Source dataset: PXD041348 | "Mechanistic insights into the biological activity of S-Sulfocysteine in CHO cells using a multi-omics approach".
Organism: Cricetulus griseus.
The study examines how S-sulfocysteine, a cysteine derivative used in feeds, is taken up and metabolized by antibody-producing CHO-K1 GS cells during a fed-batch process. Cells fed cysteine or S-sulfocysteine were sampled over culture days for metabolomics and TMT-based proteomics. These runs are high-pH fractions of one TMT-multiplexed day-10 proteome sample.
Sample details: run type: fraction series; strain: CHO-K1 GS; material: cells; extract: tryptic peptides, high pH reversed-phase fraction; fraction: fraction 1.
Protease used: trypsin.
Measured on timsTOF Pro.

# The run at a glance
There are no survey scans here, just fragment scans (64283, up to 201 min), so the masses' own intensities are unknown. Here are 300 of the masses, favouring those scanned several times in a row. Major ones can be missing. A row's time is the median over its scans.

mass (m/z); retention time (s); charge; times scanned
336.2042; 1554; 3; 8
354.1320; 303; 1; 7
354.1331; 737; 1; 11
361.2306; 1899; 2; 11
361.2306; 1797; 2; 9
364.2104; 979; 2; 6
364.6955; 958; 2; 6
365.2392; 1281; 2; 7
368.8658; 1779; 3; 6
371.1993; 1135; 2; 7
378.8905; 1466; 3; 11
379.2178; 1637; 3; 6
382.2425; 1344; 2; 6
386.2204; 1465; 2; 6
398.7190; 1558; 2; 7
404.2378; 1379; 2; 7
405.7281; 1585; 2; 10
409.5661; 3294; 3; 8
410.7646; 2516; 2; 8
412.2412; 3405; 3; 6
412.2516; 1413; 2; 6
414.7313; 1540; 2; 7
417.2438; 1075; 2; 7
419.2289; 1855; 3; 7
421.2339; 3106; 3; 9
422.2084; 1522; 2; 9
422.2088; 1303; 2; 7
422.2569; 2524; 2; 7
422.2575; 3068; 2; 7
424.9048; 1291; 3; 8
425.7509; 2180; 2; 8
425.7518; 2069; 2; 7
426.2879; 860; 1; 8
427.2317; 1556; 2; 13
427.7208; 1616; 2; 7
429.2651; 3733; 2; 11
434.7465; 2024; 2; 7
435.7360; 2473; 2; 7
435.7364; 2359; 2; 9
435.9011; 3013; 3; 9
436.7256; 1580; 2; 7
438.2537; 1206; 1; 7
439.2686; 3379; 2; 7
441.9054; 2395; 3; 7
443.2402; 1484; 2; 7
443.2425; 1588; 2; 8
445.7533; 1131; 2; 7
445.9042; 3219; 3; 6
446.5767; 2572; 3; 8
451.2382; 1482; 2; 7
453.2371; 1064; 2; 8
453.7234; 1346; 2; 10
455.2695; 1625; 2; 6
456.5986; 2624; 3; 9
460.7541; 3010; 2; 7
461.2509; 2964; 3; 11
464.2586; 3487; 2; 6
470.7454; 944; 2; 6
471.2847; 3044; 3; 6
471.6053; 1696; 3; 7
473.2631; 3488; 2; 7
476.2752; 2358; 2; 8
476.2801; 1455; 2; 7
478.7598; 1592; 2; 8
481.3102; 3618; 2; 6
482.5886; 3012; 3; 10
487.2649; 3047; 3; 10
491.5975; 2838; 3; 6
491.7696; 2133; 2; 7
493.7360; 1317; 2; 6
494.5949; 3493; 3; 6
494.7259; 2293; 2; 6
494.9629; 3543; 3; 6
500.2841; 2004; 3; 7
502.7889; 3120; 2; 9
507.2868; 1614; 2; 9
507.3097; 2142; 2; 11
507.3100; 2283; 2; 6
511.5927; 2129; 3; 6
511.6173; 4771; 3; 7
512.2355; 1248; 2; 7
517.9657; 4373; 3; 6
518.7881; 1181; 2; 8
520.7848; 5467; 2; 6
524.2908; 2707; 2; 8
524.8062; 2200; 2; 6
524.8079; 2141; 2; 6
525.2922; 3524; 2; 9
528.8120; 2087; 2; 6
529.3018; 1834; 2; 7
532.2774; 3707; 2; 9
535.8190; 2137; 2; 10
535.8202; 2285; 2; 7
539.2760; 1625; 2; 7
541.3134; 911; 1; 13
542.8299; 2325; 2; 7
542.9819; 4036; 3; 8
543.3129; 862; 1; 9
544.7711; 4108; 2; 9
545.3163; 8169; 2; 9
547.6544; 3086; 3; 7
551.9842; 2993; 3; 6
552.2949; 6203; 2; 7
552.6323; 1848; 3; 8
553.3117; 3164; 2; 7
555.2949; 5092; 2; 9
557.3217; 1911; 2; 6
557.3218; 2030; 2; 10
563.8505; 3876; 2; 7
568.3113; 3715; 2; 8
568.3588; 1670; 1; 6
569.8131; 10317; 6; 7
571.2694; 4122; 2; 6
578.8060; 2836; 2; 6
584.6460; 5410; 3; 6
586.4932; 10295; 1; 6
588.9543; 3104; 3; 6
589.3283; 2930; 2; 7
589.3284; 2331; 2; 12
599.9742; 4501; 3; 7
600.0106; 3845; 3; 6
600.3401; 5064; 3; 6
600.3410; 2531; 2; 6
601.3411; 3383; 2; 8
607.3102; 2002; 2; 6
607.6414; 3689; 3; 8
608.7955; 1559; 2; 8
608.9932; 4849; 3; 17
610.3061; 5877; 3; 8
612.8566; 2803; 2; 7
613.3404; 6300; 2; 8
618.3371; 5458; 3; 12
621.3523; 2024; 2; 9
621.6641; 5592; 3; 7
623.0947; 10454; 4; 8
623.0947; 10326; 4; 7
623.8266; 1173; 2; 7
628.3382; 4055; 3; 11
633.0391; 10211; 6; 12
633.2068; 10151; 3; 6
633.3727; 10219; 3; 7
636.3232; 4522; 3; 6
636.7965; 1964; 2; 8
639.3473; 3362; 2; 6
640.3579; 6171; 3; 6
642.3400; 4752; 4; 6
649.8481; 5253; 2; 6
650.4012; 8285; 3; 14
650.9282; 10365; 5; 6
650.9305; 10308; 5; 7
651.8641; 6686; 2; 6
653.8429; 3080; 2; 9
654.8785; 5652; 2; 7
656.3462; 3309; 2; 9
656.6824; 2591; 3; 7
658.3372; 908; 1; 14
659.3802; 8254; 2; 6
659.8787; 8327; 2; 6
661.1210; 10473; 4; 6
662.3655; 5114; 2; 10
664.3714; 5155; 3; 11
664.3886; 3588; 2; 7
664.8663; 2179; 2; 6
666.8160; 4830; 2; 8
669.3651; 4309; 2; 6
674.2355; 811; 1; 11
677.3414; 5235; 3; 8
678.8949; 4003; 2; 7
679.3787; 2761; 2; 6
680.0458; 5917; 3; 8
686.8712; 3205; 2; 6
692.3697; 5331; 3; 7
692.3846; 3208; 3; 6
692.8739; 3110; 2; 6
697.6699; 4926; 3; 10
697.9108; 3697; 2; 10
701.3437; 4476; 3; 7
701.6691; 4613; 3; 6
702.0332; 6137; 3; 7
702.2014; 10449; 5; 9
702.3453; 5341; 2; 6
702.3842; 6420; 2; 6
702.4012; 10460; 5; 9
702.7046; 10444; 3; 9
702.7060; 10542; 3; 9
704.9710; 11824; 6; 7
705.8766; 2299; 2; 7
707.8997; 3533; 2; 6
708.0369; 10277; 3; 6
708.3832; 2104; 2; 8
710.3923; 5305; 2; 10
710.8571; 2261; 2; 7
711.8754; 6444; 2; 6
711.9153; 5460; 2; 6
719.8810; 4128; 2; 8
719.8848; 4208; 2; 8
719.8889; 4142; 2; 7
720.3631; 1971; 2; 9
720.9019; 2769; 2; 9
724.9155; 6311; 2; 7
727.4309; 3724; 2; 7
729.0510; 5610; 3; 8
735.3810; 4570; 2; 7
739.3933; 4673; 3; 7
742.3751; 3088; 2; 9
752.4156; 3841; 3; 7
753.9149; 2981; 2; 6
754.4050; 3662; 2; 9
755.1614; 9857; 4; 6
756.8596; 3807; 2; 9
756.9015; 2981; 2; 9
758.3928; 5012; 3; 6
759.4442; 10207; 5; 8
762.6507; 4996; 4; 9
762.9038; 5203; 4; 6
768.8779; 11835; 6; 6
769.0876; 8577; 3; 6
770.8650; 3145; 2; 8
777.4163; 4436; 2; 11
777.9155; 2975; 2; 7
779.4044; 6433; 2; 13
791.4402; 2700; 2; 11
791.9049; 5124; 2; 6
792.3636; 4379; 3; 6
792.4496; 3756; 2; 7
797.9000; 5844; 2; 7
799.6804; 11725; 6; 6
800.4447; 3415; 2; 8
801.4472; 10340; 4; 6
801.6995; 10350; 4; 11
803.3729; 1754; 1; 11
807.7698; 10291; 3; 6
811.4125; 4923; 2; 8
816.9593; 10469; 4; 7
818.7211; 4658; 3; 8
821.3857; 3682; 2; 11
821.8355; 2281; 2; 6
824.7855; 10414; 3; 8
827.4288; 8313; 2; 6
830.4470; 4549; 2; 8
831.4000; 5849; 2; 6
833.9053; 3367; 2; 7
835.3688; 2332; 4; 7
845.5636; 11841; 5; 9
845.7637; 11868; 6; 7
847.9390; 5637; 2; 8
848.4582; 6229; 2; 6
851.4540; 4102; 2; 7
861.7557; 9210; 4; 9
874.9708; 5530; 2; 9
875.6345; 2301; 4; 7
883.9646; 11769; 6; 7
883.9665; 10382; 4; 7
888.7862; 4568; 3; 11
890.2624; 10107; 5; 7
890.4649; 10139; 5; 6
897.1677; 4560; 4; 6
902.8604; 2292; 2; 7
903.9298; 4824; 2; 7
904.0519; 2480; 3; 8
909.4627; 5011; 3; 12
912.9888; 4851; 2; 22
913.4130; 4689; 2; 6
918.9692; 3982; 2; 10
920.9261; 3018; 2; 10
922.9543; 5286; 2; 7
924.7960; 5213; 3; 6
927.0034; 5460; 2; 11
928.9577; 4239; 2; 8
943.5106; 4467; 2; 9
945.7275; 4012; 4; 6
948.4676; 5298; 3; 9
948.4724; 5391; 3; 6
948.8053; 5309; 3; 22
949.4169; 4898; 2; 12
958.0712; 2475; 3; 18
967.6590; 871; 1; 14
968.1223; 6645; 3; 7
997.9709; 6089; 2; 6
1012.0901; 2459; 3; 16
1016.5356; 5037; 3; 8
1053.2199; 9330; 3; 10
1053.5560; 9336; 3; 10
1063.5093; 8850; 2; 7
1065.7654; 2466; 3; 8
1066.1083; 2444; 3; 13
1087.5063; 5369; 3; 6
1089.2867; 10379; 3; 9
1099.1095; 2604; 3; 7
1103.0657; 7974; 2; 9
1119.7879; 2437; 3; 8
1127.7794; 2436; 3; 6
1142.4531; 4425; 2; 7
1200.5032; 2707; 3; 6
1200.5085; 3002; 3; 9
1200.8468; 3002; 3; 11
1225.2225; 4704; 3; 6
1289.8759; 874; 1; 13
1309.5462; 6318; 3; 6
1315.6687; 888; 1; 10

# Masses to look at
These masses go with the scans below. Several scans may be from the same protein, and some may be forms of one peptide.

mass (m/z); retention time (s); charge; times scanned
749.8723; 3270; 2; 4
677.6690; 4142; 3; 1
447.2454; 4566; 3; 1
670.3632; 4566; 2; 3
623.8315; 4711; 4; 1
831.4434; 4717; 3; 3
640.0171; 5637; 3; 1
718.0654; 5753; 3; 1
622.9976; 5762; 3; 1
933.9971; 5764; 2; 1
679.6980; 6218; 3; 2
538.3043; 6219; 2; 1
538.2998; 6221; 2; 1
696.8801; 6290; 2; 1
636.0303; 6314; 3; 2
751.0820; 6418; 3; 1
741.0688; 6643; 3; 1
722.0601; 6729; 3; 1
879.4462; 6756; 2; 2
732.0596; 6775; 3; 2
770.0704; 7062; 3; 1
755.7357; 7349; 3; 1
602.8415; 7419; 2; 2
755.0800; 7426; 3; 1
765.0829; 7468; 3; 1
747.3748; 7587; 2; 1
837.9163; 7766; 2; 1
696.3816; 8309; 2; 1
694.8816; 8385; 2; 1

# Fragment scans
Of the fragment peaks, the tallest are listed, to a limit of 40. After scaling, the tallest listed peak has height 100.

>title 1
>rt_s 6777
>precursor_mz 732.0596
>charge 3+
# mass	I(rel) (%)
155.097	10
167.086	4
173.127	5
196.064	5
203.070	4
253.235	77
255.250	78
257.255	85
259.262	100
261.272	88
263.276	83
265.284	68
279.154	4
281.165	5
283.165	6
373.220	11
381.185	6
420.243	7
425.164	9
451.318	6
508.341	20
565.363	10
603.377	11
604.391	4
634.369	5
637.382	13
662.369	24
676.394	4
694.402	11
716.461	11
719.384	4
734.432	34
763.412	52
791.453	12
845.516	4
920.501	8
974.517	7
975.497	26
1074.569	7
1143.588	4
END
Proposed peptides: {"[+304.2071]-DIETPDVSLEGPEGK[+304.2071]": "near certain"}
Protein: Neuroblast differentiation-associated protein AHNAK isoform X20 (Ahnak, A0A9J7GVT0)
Identified fragments: 420.243: b1; 451.318: y1; 508.341: y2; 634.369: a3; 637.382: y3; 662.369: b3; 734.432: y4; 763.412: b4; 791.453: y5; 920.501: y6; 975.497: b6; 1074.569: b7; 1143.588: b8-H2O

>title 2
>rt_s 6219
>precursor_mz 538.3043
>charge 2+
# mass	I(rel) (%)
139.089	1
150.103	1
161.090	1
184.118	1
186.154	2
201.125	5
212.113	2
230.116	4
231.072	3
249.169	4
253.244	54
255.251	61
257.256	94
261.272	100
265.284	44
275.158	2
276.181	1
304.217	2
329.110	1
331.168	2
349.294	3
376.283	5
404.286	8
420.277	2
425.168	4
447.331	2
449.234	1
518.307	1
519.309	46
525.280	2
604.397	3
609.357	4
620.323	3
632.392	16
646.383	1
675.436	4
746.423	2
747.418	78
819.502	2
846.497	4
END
Proposed peptides: {"[+304.2071]-VDIDVPN": "very likely"}
Protein: Neuroblast differentiation-associated protein AHNAK isoform X20 (Ahnak, A0A9J7GVT0)
Identified fragments: 230.116: y2; 376.283: a1; 404.286: b1; 519.309: b2; 604.397: a3; 632.392: b3; 747.418: b4; 846.497: b5

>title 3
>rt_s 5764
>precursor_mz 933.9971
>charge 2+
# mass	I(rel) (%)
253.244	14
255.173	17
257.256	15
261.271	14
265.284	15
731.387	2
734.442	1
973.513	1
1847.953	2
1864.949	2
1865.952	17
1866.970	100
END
Proposed peptides: {"[+304.2071]-PDVDLEC[+57.0215]PDAK[+304.2071]": "very likely"}
Protein: Neuroblast differentiation-associated protein AHNAK isoform X20 (Ahnak, A0A9J7GVT0)
Identified fragments: 731.387: b4; 734.442: y4; 973.513: b6; 1866.970: parent

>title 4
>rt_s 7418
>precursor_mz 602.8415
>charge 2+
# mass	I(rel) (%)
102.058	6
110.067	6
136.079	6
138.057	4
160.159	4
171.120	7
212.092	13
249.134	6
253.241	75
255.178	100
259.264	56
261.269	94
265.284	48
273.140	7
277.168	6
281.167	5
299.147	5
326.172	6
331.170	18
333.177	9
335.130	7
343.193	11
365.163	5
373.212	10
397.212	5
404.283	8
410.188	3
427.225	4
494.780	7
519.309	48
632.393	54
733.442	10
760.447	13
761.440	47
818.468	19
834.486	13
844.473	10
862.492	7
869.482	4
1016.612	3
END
Proposed peptides: {"[+304.2071]-VDIETPNL": "near certain"}
Protein: Neuroblast differentiation-associated protein AHNAK isoform X20 (Ahnak, A0A9J7GVT0)
Identified fragments: 326.172: y3-NH3; 343.193: y3; 404.283: b1; 427.225: y4-NH3; 519.309: b2; 632.393: b3; 733.442: a4; 761.440: b4; 834.486: a5; 844.473: b5-H2O; 862.492: b5

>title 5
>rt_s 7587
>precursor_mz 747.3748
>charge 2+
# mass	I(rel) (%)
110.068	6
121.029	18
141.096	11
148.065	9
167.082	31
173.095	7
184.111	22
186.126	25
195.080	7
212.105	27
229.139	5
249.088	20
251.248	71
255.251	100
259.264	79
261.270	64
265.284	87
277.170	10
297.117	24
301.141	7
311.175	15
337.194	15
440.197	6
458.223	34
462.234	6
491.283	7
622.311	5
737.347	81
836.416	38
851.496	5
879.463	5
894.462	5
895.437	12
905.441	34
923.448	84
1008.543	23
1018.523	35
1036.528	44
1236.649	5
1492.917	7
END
Proposed peptides: {"[+304.2071]-ADMDVSLPNVE": "near certain"}
Protein: Neuroblast differentiation-associated protein AHNAK isoform X20 (Ahnak, A0A9J7GVT0)
Identified fragments: 458.223: y4; 491.283: b2; 622.311: b3; 737.347: b4; 836.416: b5; 905.441: b6-H2O; 923.448: b6; 1008.543: a7; 1018.523: b7-H2O; 1036.528: b7

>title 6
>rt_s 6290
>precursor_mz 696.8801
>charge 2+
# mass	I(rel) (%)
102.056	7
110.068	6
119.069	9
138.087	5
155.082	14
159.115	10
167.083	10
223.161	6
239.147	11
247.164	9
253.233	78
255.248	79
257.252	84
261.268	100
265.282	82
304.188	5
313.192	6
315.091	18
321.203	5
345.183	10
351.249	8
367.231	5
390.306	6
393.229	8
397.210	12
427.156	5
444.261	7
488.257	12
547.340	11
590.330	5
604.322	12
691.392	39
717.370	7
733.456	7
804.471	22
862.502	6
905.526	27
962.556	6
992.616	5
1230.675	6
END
Proposed peptides: {"[+304.2071]-IEGSITGPSVE": "likely"}
Protein: Neuroblast differentiation-associated protein AHNAK isoform X20 (Ahnak, A0A9J7GVT0), if the peptide is right
Identified fragments: 102.056: E immonium; 390.306: a1; 547.340: b2; 691.392: b4; 804.471: b5; 905.526: b6; 962.556: b7

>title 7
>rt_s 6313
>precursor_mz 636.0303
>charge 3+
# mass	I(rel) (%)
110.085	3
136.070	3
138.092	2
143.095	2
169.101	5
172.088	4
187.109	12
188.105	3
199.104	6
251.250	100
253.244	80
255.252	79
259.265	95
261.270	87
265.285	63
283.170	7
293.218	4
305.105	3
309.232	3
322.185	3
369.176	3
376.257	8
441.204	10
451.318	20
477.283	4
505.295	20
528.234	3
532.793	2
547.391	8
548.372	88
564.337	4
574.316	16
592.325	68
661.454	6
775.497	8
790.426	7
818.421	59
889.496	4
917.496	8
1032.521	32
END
Proposed peptides: {"[+304.2071]-AESPEVDVNLPK[+304.2071]": "near certain"}
Protein: Neuroblast differentiation-associated protein AHNAK isoform X20 (Ahnak, A0A9J7GVT0)
Identified fragments: 376.257: b1; 451.318: y1; 505.295: b2; 548.372: y2; 564.337: a3; 574.316: b3-H2O; 592.325: b3; 661.454: y3; 775.497: y4; 790.426: a5; 818.421: b5; 889.496: a6; 917.496: b6; 1032.521: b7

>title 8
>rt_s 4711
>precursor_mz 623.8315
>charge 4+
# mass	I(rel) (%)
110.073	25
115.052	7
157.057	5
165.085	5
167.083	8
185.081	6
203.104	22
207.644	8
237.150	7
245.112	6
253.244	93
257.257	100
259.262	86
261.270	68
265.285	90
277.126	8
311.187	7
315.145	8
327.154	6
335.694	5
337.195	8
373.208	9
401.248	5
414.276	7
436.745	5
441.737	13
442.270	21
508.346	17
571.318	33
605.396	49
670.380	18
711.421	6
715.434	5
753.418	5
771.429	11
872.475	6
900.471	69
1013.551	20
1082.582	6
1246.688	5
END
Proposed peptides: {"[+304.2071]-HEVTEISNTDVETQPGK[+304.2071]": "near certain"}
Protein: Neuroblast differentiation-associated protein AHNAK isoform X20 (Ahnak, A0A9J7GVT0)
Identified fragments: 110.073: H immonium; 335.694: b3++; 414.276: a1; 441.737: b5-H2O++; 442.270: b1; 508.346: y2; 571.318: b2; 605.396: y3; 670.380: b3; 753.418: b4-H2O; 771.429: b4; 872.475: a5; 900.471: b5; 1013.551: b6; 1082.582: b7-H2O

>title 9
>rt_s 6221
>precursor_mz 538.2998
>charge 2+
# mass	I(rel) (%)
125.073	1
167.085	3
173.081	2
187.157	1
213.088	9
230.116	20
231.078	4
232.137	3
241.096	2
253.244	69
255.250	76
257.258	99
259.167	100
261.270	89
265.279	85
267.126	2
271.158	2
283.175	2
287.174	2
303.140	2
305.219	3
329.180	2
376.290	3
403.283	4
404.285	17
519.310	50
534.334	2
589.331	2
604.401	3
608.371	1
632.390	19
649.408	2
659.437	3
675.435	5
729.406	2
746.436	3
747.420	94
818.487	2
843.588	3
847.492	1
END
The same precursor as scan 2 and at about the same time. Shared peaks include scan 2's b1, b2, b3, b4 and y2.
Proposed peptides: {"[+304.2071]-VDIDVPN": "very likely"}
Protein: Neuroblast differentiation-associated protein AHNAK isoform X20 (Ahnak, A0A9J7GVT0)
Identified fragments: 213.088: y2-NH3; 230.116: y2; 329.180: y3; 376.290: a1; 404.285: b1; 519.310: b2; 604.401: a3; 632.390: b3; 729.406: b4-H2O; 747.420: b4

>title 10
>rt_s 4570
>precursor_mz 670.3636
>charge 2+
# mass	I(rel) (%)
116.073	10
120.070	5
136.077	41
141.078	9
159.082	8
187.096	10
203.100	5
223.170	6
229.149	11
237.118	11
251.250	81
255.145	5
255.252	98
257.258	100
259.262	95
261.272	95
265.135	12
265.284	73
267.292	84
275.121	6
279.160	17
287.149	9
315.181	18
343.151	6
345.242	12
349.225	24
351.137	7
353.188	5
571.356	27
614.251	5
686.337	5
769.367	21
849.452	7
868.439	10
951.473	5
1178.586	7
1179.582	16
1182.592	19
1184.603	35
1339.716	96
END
Proposed peptides: {"[+304.2071]-GEYDVTVPR": "very likely"}
Protein: Neuroblast differentiation-associated protein AHNAK isoform X20 (Ahnak, A0A9J7GVT0)
Identified fragments: 136.077: Y immonium; 255.145: y2-NH3; 571.356: y5; 769.367: b4; 849.452: y7; 868.439: b5; 951.473: b6-H2O; 1339.716: parent

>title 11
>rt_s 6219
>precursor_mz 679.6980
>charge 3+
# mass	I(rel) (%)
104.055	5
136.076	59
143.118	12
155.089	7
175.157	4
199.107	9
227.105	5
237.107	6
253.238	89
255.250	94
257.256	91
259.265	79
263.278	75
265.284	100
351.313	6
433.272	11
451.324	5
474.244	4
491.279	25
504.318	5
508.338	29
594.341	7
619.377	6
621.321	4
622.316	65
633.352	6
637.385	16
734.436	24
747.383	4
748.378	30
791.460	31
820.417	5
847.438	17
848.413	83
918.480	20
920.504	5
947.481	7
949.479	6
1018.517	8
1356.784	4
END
Proposed peptides: {"[+304.2071]-ADMPEVAVEGPEGK[+304.2071]": "near certain"}
Protein: Neuroblast differentiation-associated protein AHNAK isoform X20 (Ahnak, A0A9J7GVT0)
Identified fragments: 104.055: M immonium; 451.324: y1; 491.279: b2; 508.338: y2; 619.377: y3-H2O; 622.316: b3; 637.385: y3; 734.436: y4; 791.460: y5; 820.417: a5; 848.413: b5; 920.504: y6; 947.481: b6; 1018.517: b7

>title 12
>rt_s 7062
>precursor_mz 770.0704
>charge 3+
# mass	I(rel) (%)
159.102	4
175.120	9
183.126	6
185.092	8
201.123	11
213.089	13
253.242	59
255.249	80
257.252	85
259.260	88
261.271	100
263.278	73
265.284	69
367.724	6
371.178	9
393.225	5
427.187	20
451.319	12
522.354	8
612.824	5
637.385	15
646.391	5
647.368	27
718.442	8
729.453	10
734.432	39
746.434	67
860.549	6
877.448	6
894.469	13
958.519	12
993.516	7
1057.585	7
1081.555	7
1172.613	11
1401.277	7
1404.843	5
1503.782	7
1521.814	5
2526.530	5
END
Proposed peptides: {"[+304.2071]-NVEVPDVDLEC[+57.0215]PDAK[+304.2071]": "near certain"}
Protein: Neuroblast differentiation-associated protein AHNAK isoform X20 (Ahnak, A0A9J7GVT0)
Identified fragments: 367.724: y4++; 451.319: y1; 522.354: y2; 637.385: y3; 647.368: b3; 718.442: a4; 734.432: y4; 746.434: b4; 877.448: y5-NH3; 894.469: y5; 958.519: b6; 1057.585: b7; 1172.613: b8

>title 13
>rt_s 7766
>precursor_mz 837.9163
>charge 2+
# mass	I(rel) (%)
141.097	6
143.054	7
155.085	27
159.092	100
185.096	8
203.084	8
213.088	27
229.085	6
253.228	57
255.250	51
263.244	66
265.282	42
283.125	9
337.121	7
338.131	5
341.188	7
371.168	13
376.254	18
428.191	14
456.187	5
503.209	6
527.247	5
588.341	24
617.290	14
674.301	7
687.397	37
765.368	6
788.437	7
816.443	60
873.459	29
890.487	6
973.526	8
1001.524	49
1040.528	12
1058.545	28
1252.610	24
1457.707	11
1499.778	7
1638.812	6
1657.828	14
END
Proposed peptides: {"[+304.2071]-APDVEGQGPDWSL": "near certain"}
Protein: Neuroblast differentiation-associated protein AHNAK isoform X20 (Ahnak, A0A9J7GVT0)
Identified fragments: 159.092: W immonium; 213.088: internal-PD; 376.254: b1; 456.187: internal-GPDW; 588.341: b3; 617.290: y5; 674.301: y6; 687.397: b4; 816.443: b5; 873.459: b6; 973.526: a7; 1001.524: b7; 1040.528: b8-H2O; 1058.545: b8; 1252.610: b10-H2O

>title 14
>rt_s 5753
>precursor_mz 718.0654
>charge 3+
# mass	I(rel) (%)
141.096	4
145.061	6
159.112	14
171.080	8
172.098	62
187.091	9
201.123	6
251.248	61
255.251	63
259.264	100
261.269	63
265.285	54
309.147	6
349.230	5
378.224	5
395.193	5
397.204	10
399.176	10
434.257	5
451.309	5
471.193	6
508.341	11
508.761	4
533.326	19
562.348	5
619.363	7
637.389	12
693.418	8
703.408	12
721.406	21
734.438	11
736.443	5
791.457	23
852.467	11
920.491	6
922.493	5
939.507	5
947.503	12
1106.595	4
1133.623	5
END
Proposed peptides: {"[+304.2071]-EVSTPEVSVEGPEGK[+304.2071]": "very likely"}
Protein: Neuroblast differentiation-associated protein AHNAK isoform X20 (Ahnak, A0A9J7GVT0)
Identified fragments: 434.257: b1; 508.341: y2; 533.326: b2; 637.389: y3; 721.406: b4; 734.438: y4; 791.457: y5; 920.491: y6; 947.503: b6; 1106.595: y8

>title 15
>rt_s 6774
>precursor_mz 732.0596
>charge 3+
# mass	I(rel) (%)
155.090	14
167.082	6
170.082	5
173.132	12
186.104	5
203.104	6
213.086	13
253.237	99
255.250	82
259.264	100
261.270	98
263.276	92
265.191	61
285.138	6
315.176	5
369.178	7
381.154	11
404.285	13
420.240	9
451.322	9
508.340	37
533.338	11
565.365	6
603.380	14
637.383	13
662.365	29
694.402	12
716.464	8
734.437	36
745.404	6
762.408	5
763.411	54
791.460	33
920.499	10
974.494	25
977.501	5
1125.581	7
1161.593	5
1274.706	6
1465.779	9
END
The same precursor as scan 1 and at about the same time. Shared peaks include that scan's b3, b4, y1, y2, y3, y4, y5 and y6.
Proposed peptides: {"[+304.2071]-DIETPDVSLEGPEGK[+304.2071]": "near certain"}
Protein: Neuroblast differentiation-associated protein AHNAK isoform X20 (Ahnak, A0A9J7GVT0)
Identified fragments: 420.240: b1; 451.322: y1; 508.340: y2; 637.383: y3; 662.365: b3; 734.437: y4; 745.404: b4-H2O; 763.411: b4; 791.460: y5; 920.499: y6; 1161.593: b8

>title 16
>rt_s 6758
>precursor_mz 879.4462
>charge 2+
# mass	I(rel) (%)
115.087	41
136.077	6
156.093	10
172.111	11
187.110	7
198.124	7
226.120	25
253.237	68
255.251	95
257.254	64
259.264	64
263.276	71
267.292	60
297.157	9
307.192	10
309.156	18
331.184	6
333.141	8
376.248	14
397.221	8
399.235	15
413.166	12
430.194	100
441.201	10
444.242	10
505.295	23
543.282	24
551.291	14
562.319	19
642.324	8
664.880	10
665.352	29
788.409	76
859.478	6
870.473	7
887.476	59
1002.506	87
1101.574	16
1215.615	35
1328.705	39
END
Proposed peptides: {"[+304.2071]-AEGPEVDVNLPQAD": "near certain"}
Protein: Neuroblast differentiation-associated protein AHNAK isoform X20 (Ahnak, A0A9J7GVT0)
Identified fragments: 198.124: internal-PQ-CO; 226.120: internal-PQ; 297.157: internal-PQA; 333.141: y3; 376.248: b1; 413.166: y4-NH3; 430.194: y4; 441.201: internal-PEVD; 505.295: b2; 543.282: y5; 562.319: b3; 788.409: b5; 887.476: b6; 1002.506: b7; 1101.574: b8; 1215.615: b9; 1328.705: b10

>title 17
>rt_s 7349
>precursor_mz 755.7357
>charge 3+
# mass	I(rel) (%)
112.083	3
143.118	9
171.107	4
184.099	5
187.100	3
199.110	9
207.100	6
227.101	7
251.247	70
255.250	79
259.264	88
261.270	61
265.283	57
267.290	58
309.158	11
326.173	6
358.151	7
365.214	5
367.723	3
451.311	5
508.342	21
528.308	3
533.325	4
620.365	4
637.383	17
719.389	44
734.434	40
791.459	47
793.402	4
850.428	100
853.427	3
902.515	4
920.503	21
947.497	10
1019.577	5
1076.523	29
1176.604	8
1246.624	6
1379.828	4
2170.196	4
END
Compared with scan 11, the neutral mass is about 228.11 Da heavier. The peaks in common include scan 11's y2, y3, y4, y5 and y6. Shifted by that mass: that scan's b2 to 719.389 (b4 here), b3 to 850.428 (b5 here), b5 to 1076.523 (b7 here), b7 to 1246.624 (b9 here).
Proposed peptides: {"[+304.2071]-LDADMPEVAVEGPEGK[+304.2071]": "near certain"}
Protein: Neuroblast differentiation-associated protein AHNAK isoform X20 (Ahnak, A0A9J7GVT0)
Identified fragments: 227.101: internal-PE; 326.173: internal-PEV; 367.723: y4++; 508.342: y2; 533.325: b2; 620.365: y3-NH3; 637.383: y3; 719.389: b4; 734.434: y4; 791.459: y5; 850.428: b5; 920.503: y6; 947.497: b6; 1019.577: y7; 1076.523: b7; 1246.624: b9

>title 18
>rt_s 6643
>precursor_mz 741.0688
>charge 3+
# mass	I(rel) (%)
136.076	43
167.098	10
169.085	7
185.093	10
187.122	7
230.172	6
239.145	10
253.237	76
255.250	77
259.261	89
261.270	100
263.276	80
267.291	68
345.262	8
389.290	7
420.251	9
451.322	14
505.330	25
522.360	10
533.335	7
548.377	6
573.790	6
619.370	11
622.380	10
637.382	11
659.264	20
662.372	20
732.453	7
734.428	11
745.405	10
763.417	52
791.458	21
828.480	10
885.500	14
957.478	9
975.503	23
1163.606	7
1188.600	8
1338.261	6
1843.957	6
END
Proposed peptides: {"[+304.2071]-DIETPDVNIEGPDAK[+304.2071]": "near certain"}
Protein: Neuroblast differentiation-associated protein AHNAK isoform X20 (Ahnak, A0A9J7GVT0)
Identified fragments: 451.322: y1; 505.330: a2; 522.360: y2; 533.335: b2; 619.370: y3-H2O; 637.382: y3; 662.372: b3; 734.428: y4; 745.405: b4-H2O; 763.417: b4; 791.458: y5; 957.478: b6-H2O; 975.503: b6; 1188.600: b8

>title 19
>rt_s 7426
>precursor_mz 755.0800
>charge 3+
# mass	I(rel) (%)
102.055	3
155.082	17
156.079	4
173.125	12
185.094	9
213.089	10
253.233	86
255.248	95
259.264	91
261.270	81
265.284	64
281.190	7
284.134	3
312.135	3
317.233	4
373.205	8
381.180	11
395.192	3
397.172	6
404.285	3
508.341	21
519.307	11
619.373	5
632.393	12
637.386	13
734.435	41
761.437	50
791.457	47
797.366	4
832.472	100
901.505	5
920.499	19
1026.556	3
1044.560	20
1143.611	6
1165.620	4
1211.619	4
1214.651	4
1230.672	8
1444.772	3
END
Proposed peptides: {"[+304.2071]-VDIEAPDVSIEGPEGK[+304.2071]": "near certain"}
Protein: Neuroblast differentiation-associated protein AHNAK isoform X20 (Ahnak, A0A9J7GVT0)
Identified fragments: 102.055: E immonium; 404.285: b1; 508.341: y2; 519.307: b2; 619.373: y3-H2O; 632.393: b3; 637.386: y3; 734.435: y4; 761.437: b4; 791.457: y5; 832.472: b5; 920.499: y6; 1044.560: b7; 1143.611: b8

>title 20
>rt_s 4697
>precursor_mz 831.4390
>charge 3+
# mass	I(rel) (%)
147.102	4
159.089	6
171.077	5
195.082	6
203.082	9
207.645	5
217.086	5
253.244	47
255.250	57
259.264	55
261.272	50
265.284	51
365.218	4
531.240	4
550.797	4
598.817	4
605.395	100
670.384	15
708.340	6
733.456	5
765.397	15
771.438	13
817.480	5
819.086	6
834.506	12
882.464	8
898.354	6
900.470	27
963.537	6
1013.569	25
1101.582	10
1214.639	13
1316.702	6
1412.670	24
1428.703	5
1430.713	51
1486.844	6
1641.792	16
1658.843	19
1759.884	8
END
The same neutral mass as scan 8, at another charge and at about the same time. Recurring here: scan 8's b3, b4, b5, b6 and y3.
Proposed peptides: {"[+304.2071]-HEVTEISNTDVETQPGK[+304.2071]": "near certain"}
Protein: Neuroblast differentiation-associated protein AHNAK isoform X20 (Ahnak, A0A9J7GVT0)
Identified fragments: 550.797: b7++; 598.817: b8-H2O++; 605.395: y3; 670.384: b3; 733.456: y4; 765.397: b11++; 771.438: b4; 817.480: y5-NH3; 834.506: y5; 882.464: b5-H2O; 900.470: b5; 963.537: y6; 1013.569: b6; 1214.639: b8; 1412.670: b10-H2O; 1430.713: b10; 1641.792: b12-NH3; 1658.843: b12; 1759.884: b13

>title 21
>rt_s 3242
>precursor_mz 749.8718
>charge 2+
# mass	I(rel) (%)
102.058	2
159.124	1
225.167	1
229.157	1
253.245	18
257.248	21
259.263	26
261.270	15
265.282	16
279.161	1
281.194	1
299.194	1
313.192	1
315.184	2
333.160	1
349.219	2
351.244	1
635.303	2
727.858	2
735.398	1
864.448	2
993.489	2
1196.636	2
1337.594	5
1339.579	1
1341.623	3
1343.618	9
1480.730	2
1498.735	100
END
Proposed peptides: {"[+42.0106]-MEK[+304.2071]EEETTR": "very likely"}
Protein: Neuroblast differentiation-associated protein AHNAK isoform X20 (Ahnak, A0A9J7GVT0)
Identified fragments: 635.303: y5; 735.398: b3; 864.448: b4; 993.489: b5; 1196.636: y7; 1498.735: parent

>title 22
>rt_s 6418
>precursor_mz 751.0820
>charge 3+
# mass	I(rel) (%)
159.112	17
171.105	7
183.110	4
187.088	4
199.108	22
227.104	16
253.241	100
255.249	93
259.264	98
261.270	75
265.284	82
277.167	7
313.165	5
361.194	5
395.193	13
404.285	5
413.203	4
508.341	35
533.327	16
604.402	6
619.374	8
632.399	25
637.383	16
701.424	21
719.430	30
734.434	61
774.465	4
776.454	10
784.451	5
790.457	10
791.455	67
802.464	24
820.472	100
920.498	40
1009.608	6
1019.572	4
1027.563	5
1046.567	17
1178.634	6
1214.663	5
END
Compared with scan 14, this peptide measures about 99.05 Da heavier. Recurring here: that scan's y2, y3, y4, y5 and y6. Moved by the same mass: that scan's b4 to 820.472 (b5 here), b6 to 1046.567 (b7 here).
Proposed peptides: {"[+304.2071]-VEVSTPEVSVEGPEGK[+304.2071]": "near certain"}
Protein: Neuroblast differentiation-associated protein AHNAK isoform X20 (Ahnak, A0A9J7GVT0)
Identified fragments: 199.108: internal-TP; 227.104: internal-PE; 404.285: b1; 413.203: internal-PEVS; 508.341: y2; 533.327: b2; 604.402: a3; 619.374: y3-H2O; 632.399: b3; 637.383: y3; 701.424: b4-H2O; 719.430: b4; 734.434: y4; 791.455: y5; 802.464: b5-H2O; 820.472: b5; 920.498: y6; 1019.572: y7; 1046.567: b7; 1214.663: b9-H2O

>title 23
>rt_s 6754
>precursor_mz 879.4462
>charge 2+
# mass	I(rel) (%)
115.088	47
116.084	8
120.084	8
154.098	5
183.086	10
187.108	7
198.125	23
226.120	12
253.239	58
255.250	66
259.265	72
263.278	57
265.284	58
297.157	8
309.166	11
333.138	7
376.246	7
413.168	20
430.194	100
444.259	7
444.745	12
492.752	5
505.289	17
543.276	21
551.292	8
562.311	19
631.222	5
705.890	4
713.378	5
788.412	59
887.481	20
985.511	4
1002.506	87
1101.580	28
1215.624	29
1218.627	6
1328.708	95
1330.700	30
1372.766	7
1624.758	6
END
Same precursor as scan 16 and at about the same time. Recurring here: that scan's b6, b7, b8, b9, b10, y3, y4 and y5.
Proposed peptides: {"[+304.2071]-AEGPEVDVNLPQAD": "near certain"}
Protein: Neuroblast differentiation-associated protein AHNAK isoform X20 (Ahnak, A0A9J7GVT0)
Identified fragments: 198.125: internal-PQ-CO; 226.120: internal-PQ; 297.157: internal-PQA; 333.138: y3; 376.246: b1; 413.168: y4-NH3; 430.194: y4; 505.289: b2; 543.276: y5; 562.311: b3; 788.412: b5; 887.481: b6; 1002.506: b7; 1101.580: b8; 1215.624: b9; 1328.708: b10

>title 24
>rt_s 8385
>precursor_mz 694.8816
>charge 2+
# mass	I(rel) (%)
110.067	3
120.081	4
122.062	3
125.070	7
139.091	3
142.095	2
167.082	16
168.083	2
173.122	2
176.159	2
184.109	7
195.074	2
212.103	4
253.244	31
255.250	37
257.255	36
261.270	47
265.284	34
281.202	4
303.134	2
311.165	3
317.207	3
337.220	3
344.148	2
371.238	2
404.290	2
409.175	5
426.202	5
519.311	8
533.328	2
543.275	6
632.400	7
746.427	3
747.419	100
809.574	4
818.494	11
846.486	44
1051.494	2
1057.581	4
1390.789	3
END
Compared with scan 2, this peptide measures about 313.15 Da heavier. Shared peaks include scan 2's b2, b3, b4 and b5. Shifted by that mass: scan 2's y2 to 543.275 (y5 here).
Proposed peptides: {"[+304.2071]-VDIDVPNVDV": "near certain"}
Protein: Neuroblast differentiation-associated protein AHNAK isoform X20 (Ahnak, A0A9J7GVT0)
Identified fragments: 519.311: b2; 543.275: y5; 632.400: b3; 747.419: b4; 818.494: a5; 846.486: b5; 1057.581: b7

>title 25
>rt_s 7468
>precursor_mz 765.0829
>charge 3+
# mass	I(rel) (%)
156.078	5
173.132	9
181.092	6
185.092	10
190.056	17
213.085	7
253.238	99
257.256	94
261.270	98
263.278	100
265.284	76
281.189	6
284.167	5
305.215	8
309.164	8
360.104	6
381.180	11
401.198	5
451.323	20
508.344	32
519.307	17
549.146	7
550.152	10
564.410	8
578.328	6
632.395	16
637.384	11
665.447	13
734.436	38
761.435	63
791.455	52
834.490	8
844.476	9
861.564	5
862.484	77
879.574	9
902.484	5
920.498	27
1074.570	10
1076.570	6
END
Relative to scan 1, the neutral mass is about 99.07 Da heavier. Recurring here: scan 1's y1, y2, y3, y4, y5 and y6. Shifted by that mass: scan 1's b1 to 519.307 (b2 here), b3 to 761.435 (b4 here), b4 to 862.484 (b5 here), b6 to 1074.570 (b7 here).
Proposed peptides: {"[+304.2071]-VDIETPDVSLEGPEGK[+304.2071]": "near certain"}
Protein: Neuroblast differentiation-associated protein AHNAK isoform X20 (Ahnak, A0A9J7GVT0)
Identified fragments: 305.215: cleaved tag; 451.323: y1; 508.344: y2; 519.307: b2; 632.395: b3; 637.384: y3; 734.436: y4; 761.435: b4; 791.455: y5; 834.490: a5; 844.476: b5-H2O; 862.484: b5; 902.484: y6-H2O; 920.498: y6; 1074.570: b7

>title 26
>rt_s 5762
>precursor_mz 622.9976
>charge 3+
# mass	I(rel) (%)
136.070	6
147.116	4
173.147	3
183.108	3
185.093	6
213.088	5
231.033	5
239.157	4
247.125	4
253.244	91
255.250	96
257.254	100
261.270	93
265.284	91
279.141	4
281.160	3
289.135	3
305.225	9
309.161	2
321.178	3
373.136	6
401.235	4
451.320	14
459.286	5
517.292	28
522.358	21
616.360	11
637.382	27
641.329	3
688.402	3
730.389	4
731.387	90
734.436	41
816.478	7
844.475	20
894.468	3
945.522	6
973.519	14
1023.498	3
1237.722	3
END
The same neutral mass as scan 3, at another charge and at about the same time. The peaks in common include that scan's b4, b6 and y4.
Proposed peptides: {"[+304.2071]-PDVDLEC[+57.0215]PDAK[+304.2071]": "near certain"}
Protein: Neuroblast differentiation-associated protein AHNAK isoform X20 (Ahnak, A0A9J7GVT0)
Identified fragments: 451.320: y1; 517.292: b2; 522.358: y2; 616.360: b3; 637.382: y3; 731.387: b4; 734.436: y4; 816.478: a5; 844.475: b5; 894.468: y5; 945.522: a6; 973.519: b6; 1023.498: y6

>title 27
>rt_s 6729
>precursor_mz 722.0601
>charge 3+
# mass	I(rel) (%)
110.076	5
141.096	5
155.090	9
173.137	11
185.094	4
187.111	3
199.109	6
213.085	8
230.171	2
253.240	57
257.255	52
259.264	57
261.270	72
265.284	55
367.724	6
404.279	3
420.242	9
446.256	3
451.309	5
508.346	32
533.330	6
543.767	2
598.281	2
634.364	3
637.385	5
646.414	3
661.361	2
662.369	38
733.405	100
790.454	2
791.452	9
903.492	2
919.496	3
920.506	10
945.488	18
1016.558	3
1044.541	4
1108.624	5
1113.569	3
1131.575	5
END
Compared with scan 19, the neutral mass is about 99.06 Da lighter. Recurring here: that scan's y2, y3, y5 and y6. Moved by the same mass: that scan's b2 to 420.242 (b1 here), b3 to 533.330 (b2 here), b4 to 662.369 (b3 here), b5 to 733.405 (b4 here), b7 to 945.488 (b6 here).
Proposed peptides: {"[+304.2071]-DIEAPDVSIEGPEGK[+304.2071]": "near certain"}
Protein: Neuroblast differentiation-associated protein AHNAK isoform X20 (Ahnak, A0A9J7GVT0)
Identified fragments: 367.724: y4++; 420.242: b1; 508.346: y2; 533.330: b2; 634.364: a3; 637.385: y3; 662.369: b3; 733.405: b4; 791.452: y5; 903.492: y6-NH3; 920.506: y6; 945.488: b6; 1016.558: y7-NH3; 1044.541: b7; 1113.569: b8-H2O; 1131.575: b8

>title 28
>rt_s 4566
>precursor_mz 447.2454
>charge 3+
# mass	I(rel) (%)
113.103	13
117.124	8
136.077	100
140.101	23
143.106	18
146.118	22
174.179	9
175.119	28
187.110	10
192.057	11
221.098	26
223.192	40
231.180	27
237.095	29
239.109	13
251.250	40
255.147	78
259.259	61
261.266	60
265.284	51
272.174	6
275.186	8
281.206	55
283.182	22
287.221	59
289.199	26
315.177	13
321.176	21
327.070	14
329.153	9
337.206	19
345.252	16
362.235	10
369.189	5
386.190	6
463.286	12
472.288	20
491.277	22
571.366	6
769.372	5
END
Proposed peptides: {"[+304.2071]-GEYDVTVPR": "near certain"}
Protein: Neuroblast differentiation-associated protein AHNAK isoform X20 (Ahnak, A0A9J7GVT0)
Identified fragments: 136.077: Y immonium; 175.119: y1; 255.147: y2-NH3; 272.174: y2; 362.235: b1; 463.286: a2; 472.288: y4; 491.277: b2; 571.366: y5; 769.372: b4

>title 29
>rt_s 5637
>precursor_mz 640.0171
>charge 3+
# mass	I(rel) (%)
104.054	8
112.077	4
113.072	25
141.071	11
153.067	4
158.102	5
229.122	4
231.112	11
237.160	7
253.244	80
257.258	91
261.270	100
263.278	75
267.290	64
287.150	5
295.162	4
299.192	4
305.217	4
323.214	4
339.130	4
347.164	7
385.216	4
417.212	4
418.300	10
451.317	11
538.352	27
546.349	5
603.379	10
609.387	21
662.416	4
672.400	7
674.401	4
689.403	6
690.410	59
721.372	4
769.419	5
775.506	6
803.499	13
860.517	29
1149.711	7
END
Proposed peptides: {"[+304.2071]-LQGSIGMGTC[+57.0215]ASK[+304.2071]": "near certain"}
Protein: Neuroblast differentiation-associated protein AHNAK isoform X20 (Ahnak, A0A9J7GVT0)
Identified fragments: 104.054: M immonium; 305.217: cleaved tag; 385.216: y4++; 418.300: b1; 451.317: y1; 538.352: y2; 546.349: b2; 603.379: b3; 609.387: y3; 662.416: a4; 672.400: b4-H2O; 690.410: b4; 769.419: y4; 803.499: b5; 860.517: b6

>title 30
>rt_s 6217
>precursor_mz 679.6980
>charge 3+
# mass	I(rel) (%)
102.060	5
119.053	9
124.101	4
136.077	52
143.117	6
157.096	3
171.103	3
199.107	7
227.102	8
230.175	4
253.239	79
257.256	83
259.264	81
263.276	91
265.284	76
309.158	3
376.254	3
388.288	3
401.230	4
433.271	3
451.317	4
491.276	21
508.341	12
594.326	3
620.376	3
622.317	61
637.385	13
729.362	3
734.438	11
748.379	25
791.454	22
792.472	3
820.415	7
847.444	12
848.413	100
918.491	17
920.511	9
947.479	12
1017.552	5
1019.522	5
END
Same precursor as scan 11 and at about the same time. Shared peaks include that scan's b5, b6, y1, y2, y3, y4, y5 and y6.
Proposed peptides: {"[+304.2071]-ADMPEVAVEGPEGK[+304.2071]": "near certain"}
Protein: Neuroblast differentiation-associated protein AHNAK isoform X20 (Ahnak, A0A9J7GVT0)
Identified fragments: 376.254: b1; 451.317: y1; 491.276: b2; 508.341: y2; 594.326: a3; 622.317: b3; 637.385: y3; 734.438: y4; 791.454: y5; 820.415: a5; 848.413: b5; 920.511: y6; 947.479: b6

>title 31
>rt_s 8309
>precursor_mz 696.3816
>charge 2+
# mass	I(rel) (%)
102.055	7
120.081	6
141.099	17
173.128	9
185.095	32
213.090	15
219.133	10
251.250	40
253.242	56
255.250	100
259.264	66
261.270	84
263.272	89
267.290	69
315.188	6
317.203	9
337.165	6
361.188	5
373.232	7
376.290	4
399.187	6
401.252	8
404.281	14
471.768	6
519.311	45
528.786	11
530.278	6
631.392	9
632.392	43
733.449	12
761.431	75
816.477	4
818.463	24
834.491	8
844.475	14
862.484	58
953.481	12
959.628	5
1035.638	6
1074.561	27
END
Relative to scan 25, the neutral mass is about 901.48 Da lighter. Recurring here: that scan's b2, b3, b4, b5 and b7.
Proposed peptides: {"[+304.2071]-VDIETPDVSL": "near certain"}
Protein: Neuroblast differentiation-associated protein AHNAK isoform X20 (Ahnak, A0A9J7GVT0)
Identified fragments: 102.055: E immonium; 219.133: y2; 376.290: a1; 399.187: internal-PDVS; 404.281: b1; 519.311: b2; 530.278: y5; 632.392: b3; 761.431: b4; 834.491: a5; 844.475: b5-H2O; 862.484: b5; 1074.561: b7

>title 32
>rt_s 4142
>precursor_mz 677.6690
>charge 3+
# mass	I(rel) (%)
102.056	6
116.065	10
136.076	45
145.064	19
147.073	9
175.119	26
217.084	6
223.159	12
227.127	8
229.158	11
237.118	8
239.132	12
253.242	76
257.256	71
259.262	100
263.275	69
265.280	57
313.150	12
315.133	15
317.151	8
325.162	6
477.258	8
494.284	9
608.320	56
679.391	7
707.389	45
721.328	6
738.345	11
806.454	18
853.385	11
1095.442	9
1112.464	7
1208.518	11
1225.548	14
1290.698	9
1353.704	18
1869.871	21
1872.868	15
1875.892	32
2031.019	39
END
Proposed peptides: {"[+304.2071]-SSEVVLSGDDEDYRR": "near certain"}
Protein: Neuroblast differentiation-associated protein AHNAK isoform X20 (Ahnak, A0A9J7GVT0)
Identified fragments: 102.056: E immonium; 136.076: Y immonium; 175.119: y1; 239.132: y3-NH3++; 477.258: y3-NH3; 494.284: y3; 608.320: b3; 679.391: a4; 707.389: b4; 721.328: y5-NH3; 738.345: y5; 806.454: b5; 853.385: y6; 1095.442: y9-NH3; 1112.464: y9; 1208.518: y10-NH3; 1225.548: y10

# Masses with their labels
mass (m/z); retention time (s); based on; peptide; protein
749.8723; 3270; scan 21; [+42.0106]-MEK[+304.2071]EEETTR; Ahnak
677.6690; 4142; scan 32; [+304.2071]-SSEVVLSGDDEDYRR; Ahnak
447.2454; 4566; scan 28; [+304.2071]-GEYDVTVPR; Ahnak
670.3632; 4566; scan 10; [+304.2071]-GEYDVTVPR; Ahnak
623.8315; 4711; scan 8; [+304.2071]-HEVTEISNTDVETQPGK[+304.2071]; Ahnak
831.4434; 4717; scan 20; [+304.2071]-HEVTEISNTDVETQPGK[+304.2071]; Ahnak
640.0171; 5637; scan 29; [+304.2071]-LQGSIGMGTC[+57.0215]ASK[+304.2071]; Ahnak
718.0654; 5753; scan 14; [+304.2071]-EVSTPEVSVEGPEGK[+304.2071]; Ahnak
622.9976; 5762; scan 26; [+304.2071]-PDVDLEC[+57.0215]PDAK[+304.2071]; Ahnak
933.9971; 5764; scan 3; [+304.2071]-PDVDLEC[+57.0215]PDAK[+304.2071]; Ahnak
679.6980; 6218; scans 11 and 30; [+304.2071]-ADMPEVAVEGPEGK[+304.2071]; Ahnak
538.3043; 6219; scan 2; [+304.2071]-VDIDVPN; Ahnak
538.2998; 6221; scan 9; [+304.2071]-VDIDVPN; Ahnak
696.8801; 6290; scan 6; [+304.2071]-IEGSITGPSVE (uncertain); Ahnak, if the peptide is right
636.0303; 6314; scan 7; [+304.2071]-AESPEVDVNLPK[+304.2071]; Ahnak
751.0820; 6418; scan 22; [+304.2071]-VEVSTPEVSVEGPEGK[+304.2071]; Ahnak
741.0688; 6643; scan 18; [+304.2071]-DIETPDVNIEGPDAK[+304.2071]; Ahnak
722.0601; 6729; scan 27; [+304.2071]-DIEAPDVSIEGPEGK[+304.2071]; Ahnak
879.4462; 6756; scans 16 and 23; [+304.2071]-AEGPEVDVNLPQAD; Ahnak
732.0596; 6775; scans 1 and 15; [+304.2071]-DIETPDVSLEGPEGK[+304.2071]; Ahnak
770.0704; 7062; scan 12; [+304.2071]-NVEVPDVDLEC[+57.0215]PDAK[+304.2071]; Ahnak
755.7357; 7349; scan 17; [+304.2071]-LDADMPEVAVEGPEGK[+304.2071]; Ahnak
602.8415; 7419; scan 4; [+304.2071]-VDIETPNL; Ahnak
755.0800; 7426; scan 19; [+304.2071]-VDIEAPDVSIEGPEGK[+304.2071]; Ahnak
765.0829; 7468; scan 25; [+304.2071]-VDIETPDVSLEGPEGK[+304.2071]; Ahnak
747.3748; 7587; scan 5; [+304.2071]-ADMDVSLPNVE; Ahnak
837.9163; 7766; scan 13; [+304.2071]-APDVEGQGPDWSL; Ahnak
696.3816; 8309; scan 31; [+304.2071]-VDIETPDVSL; Ahnak
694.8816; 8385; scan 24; [+304.2071]-VDIDVPNVDV; Ahnak

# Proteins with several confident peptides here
- Scans 1, 2, 3, 4, 5, 7, 8, 9, 10, 11, 12, 13, 14, 15, 16, 17, 18, 19, 20, 21, 22, 23, 24, 25, 26, 27, 28, 29, 30, 31 and 32: 24 peptides of Neuroblast differentiation-associated protein AHNAK isoform X20 (Ahnak, A0A9J7GVT0). These scans cover residues 1-9, 110-124, 188-204, 393-405, 543-550, 785-800, 834-842, 859-868, 892-903, 1112-1124, 1162-1177, 1416-1431, 1873-1887, 1951-1961, 2014-2028, 2282-2297, 2454-2467 and 3050-3060 of its 5551 residues. Scan 6 may belong here too.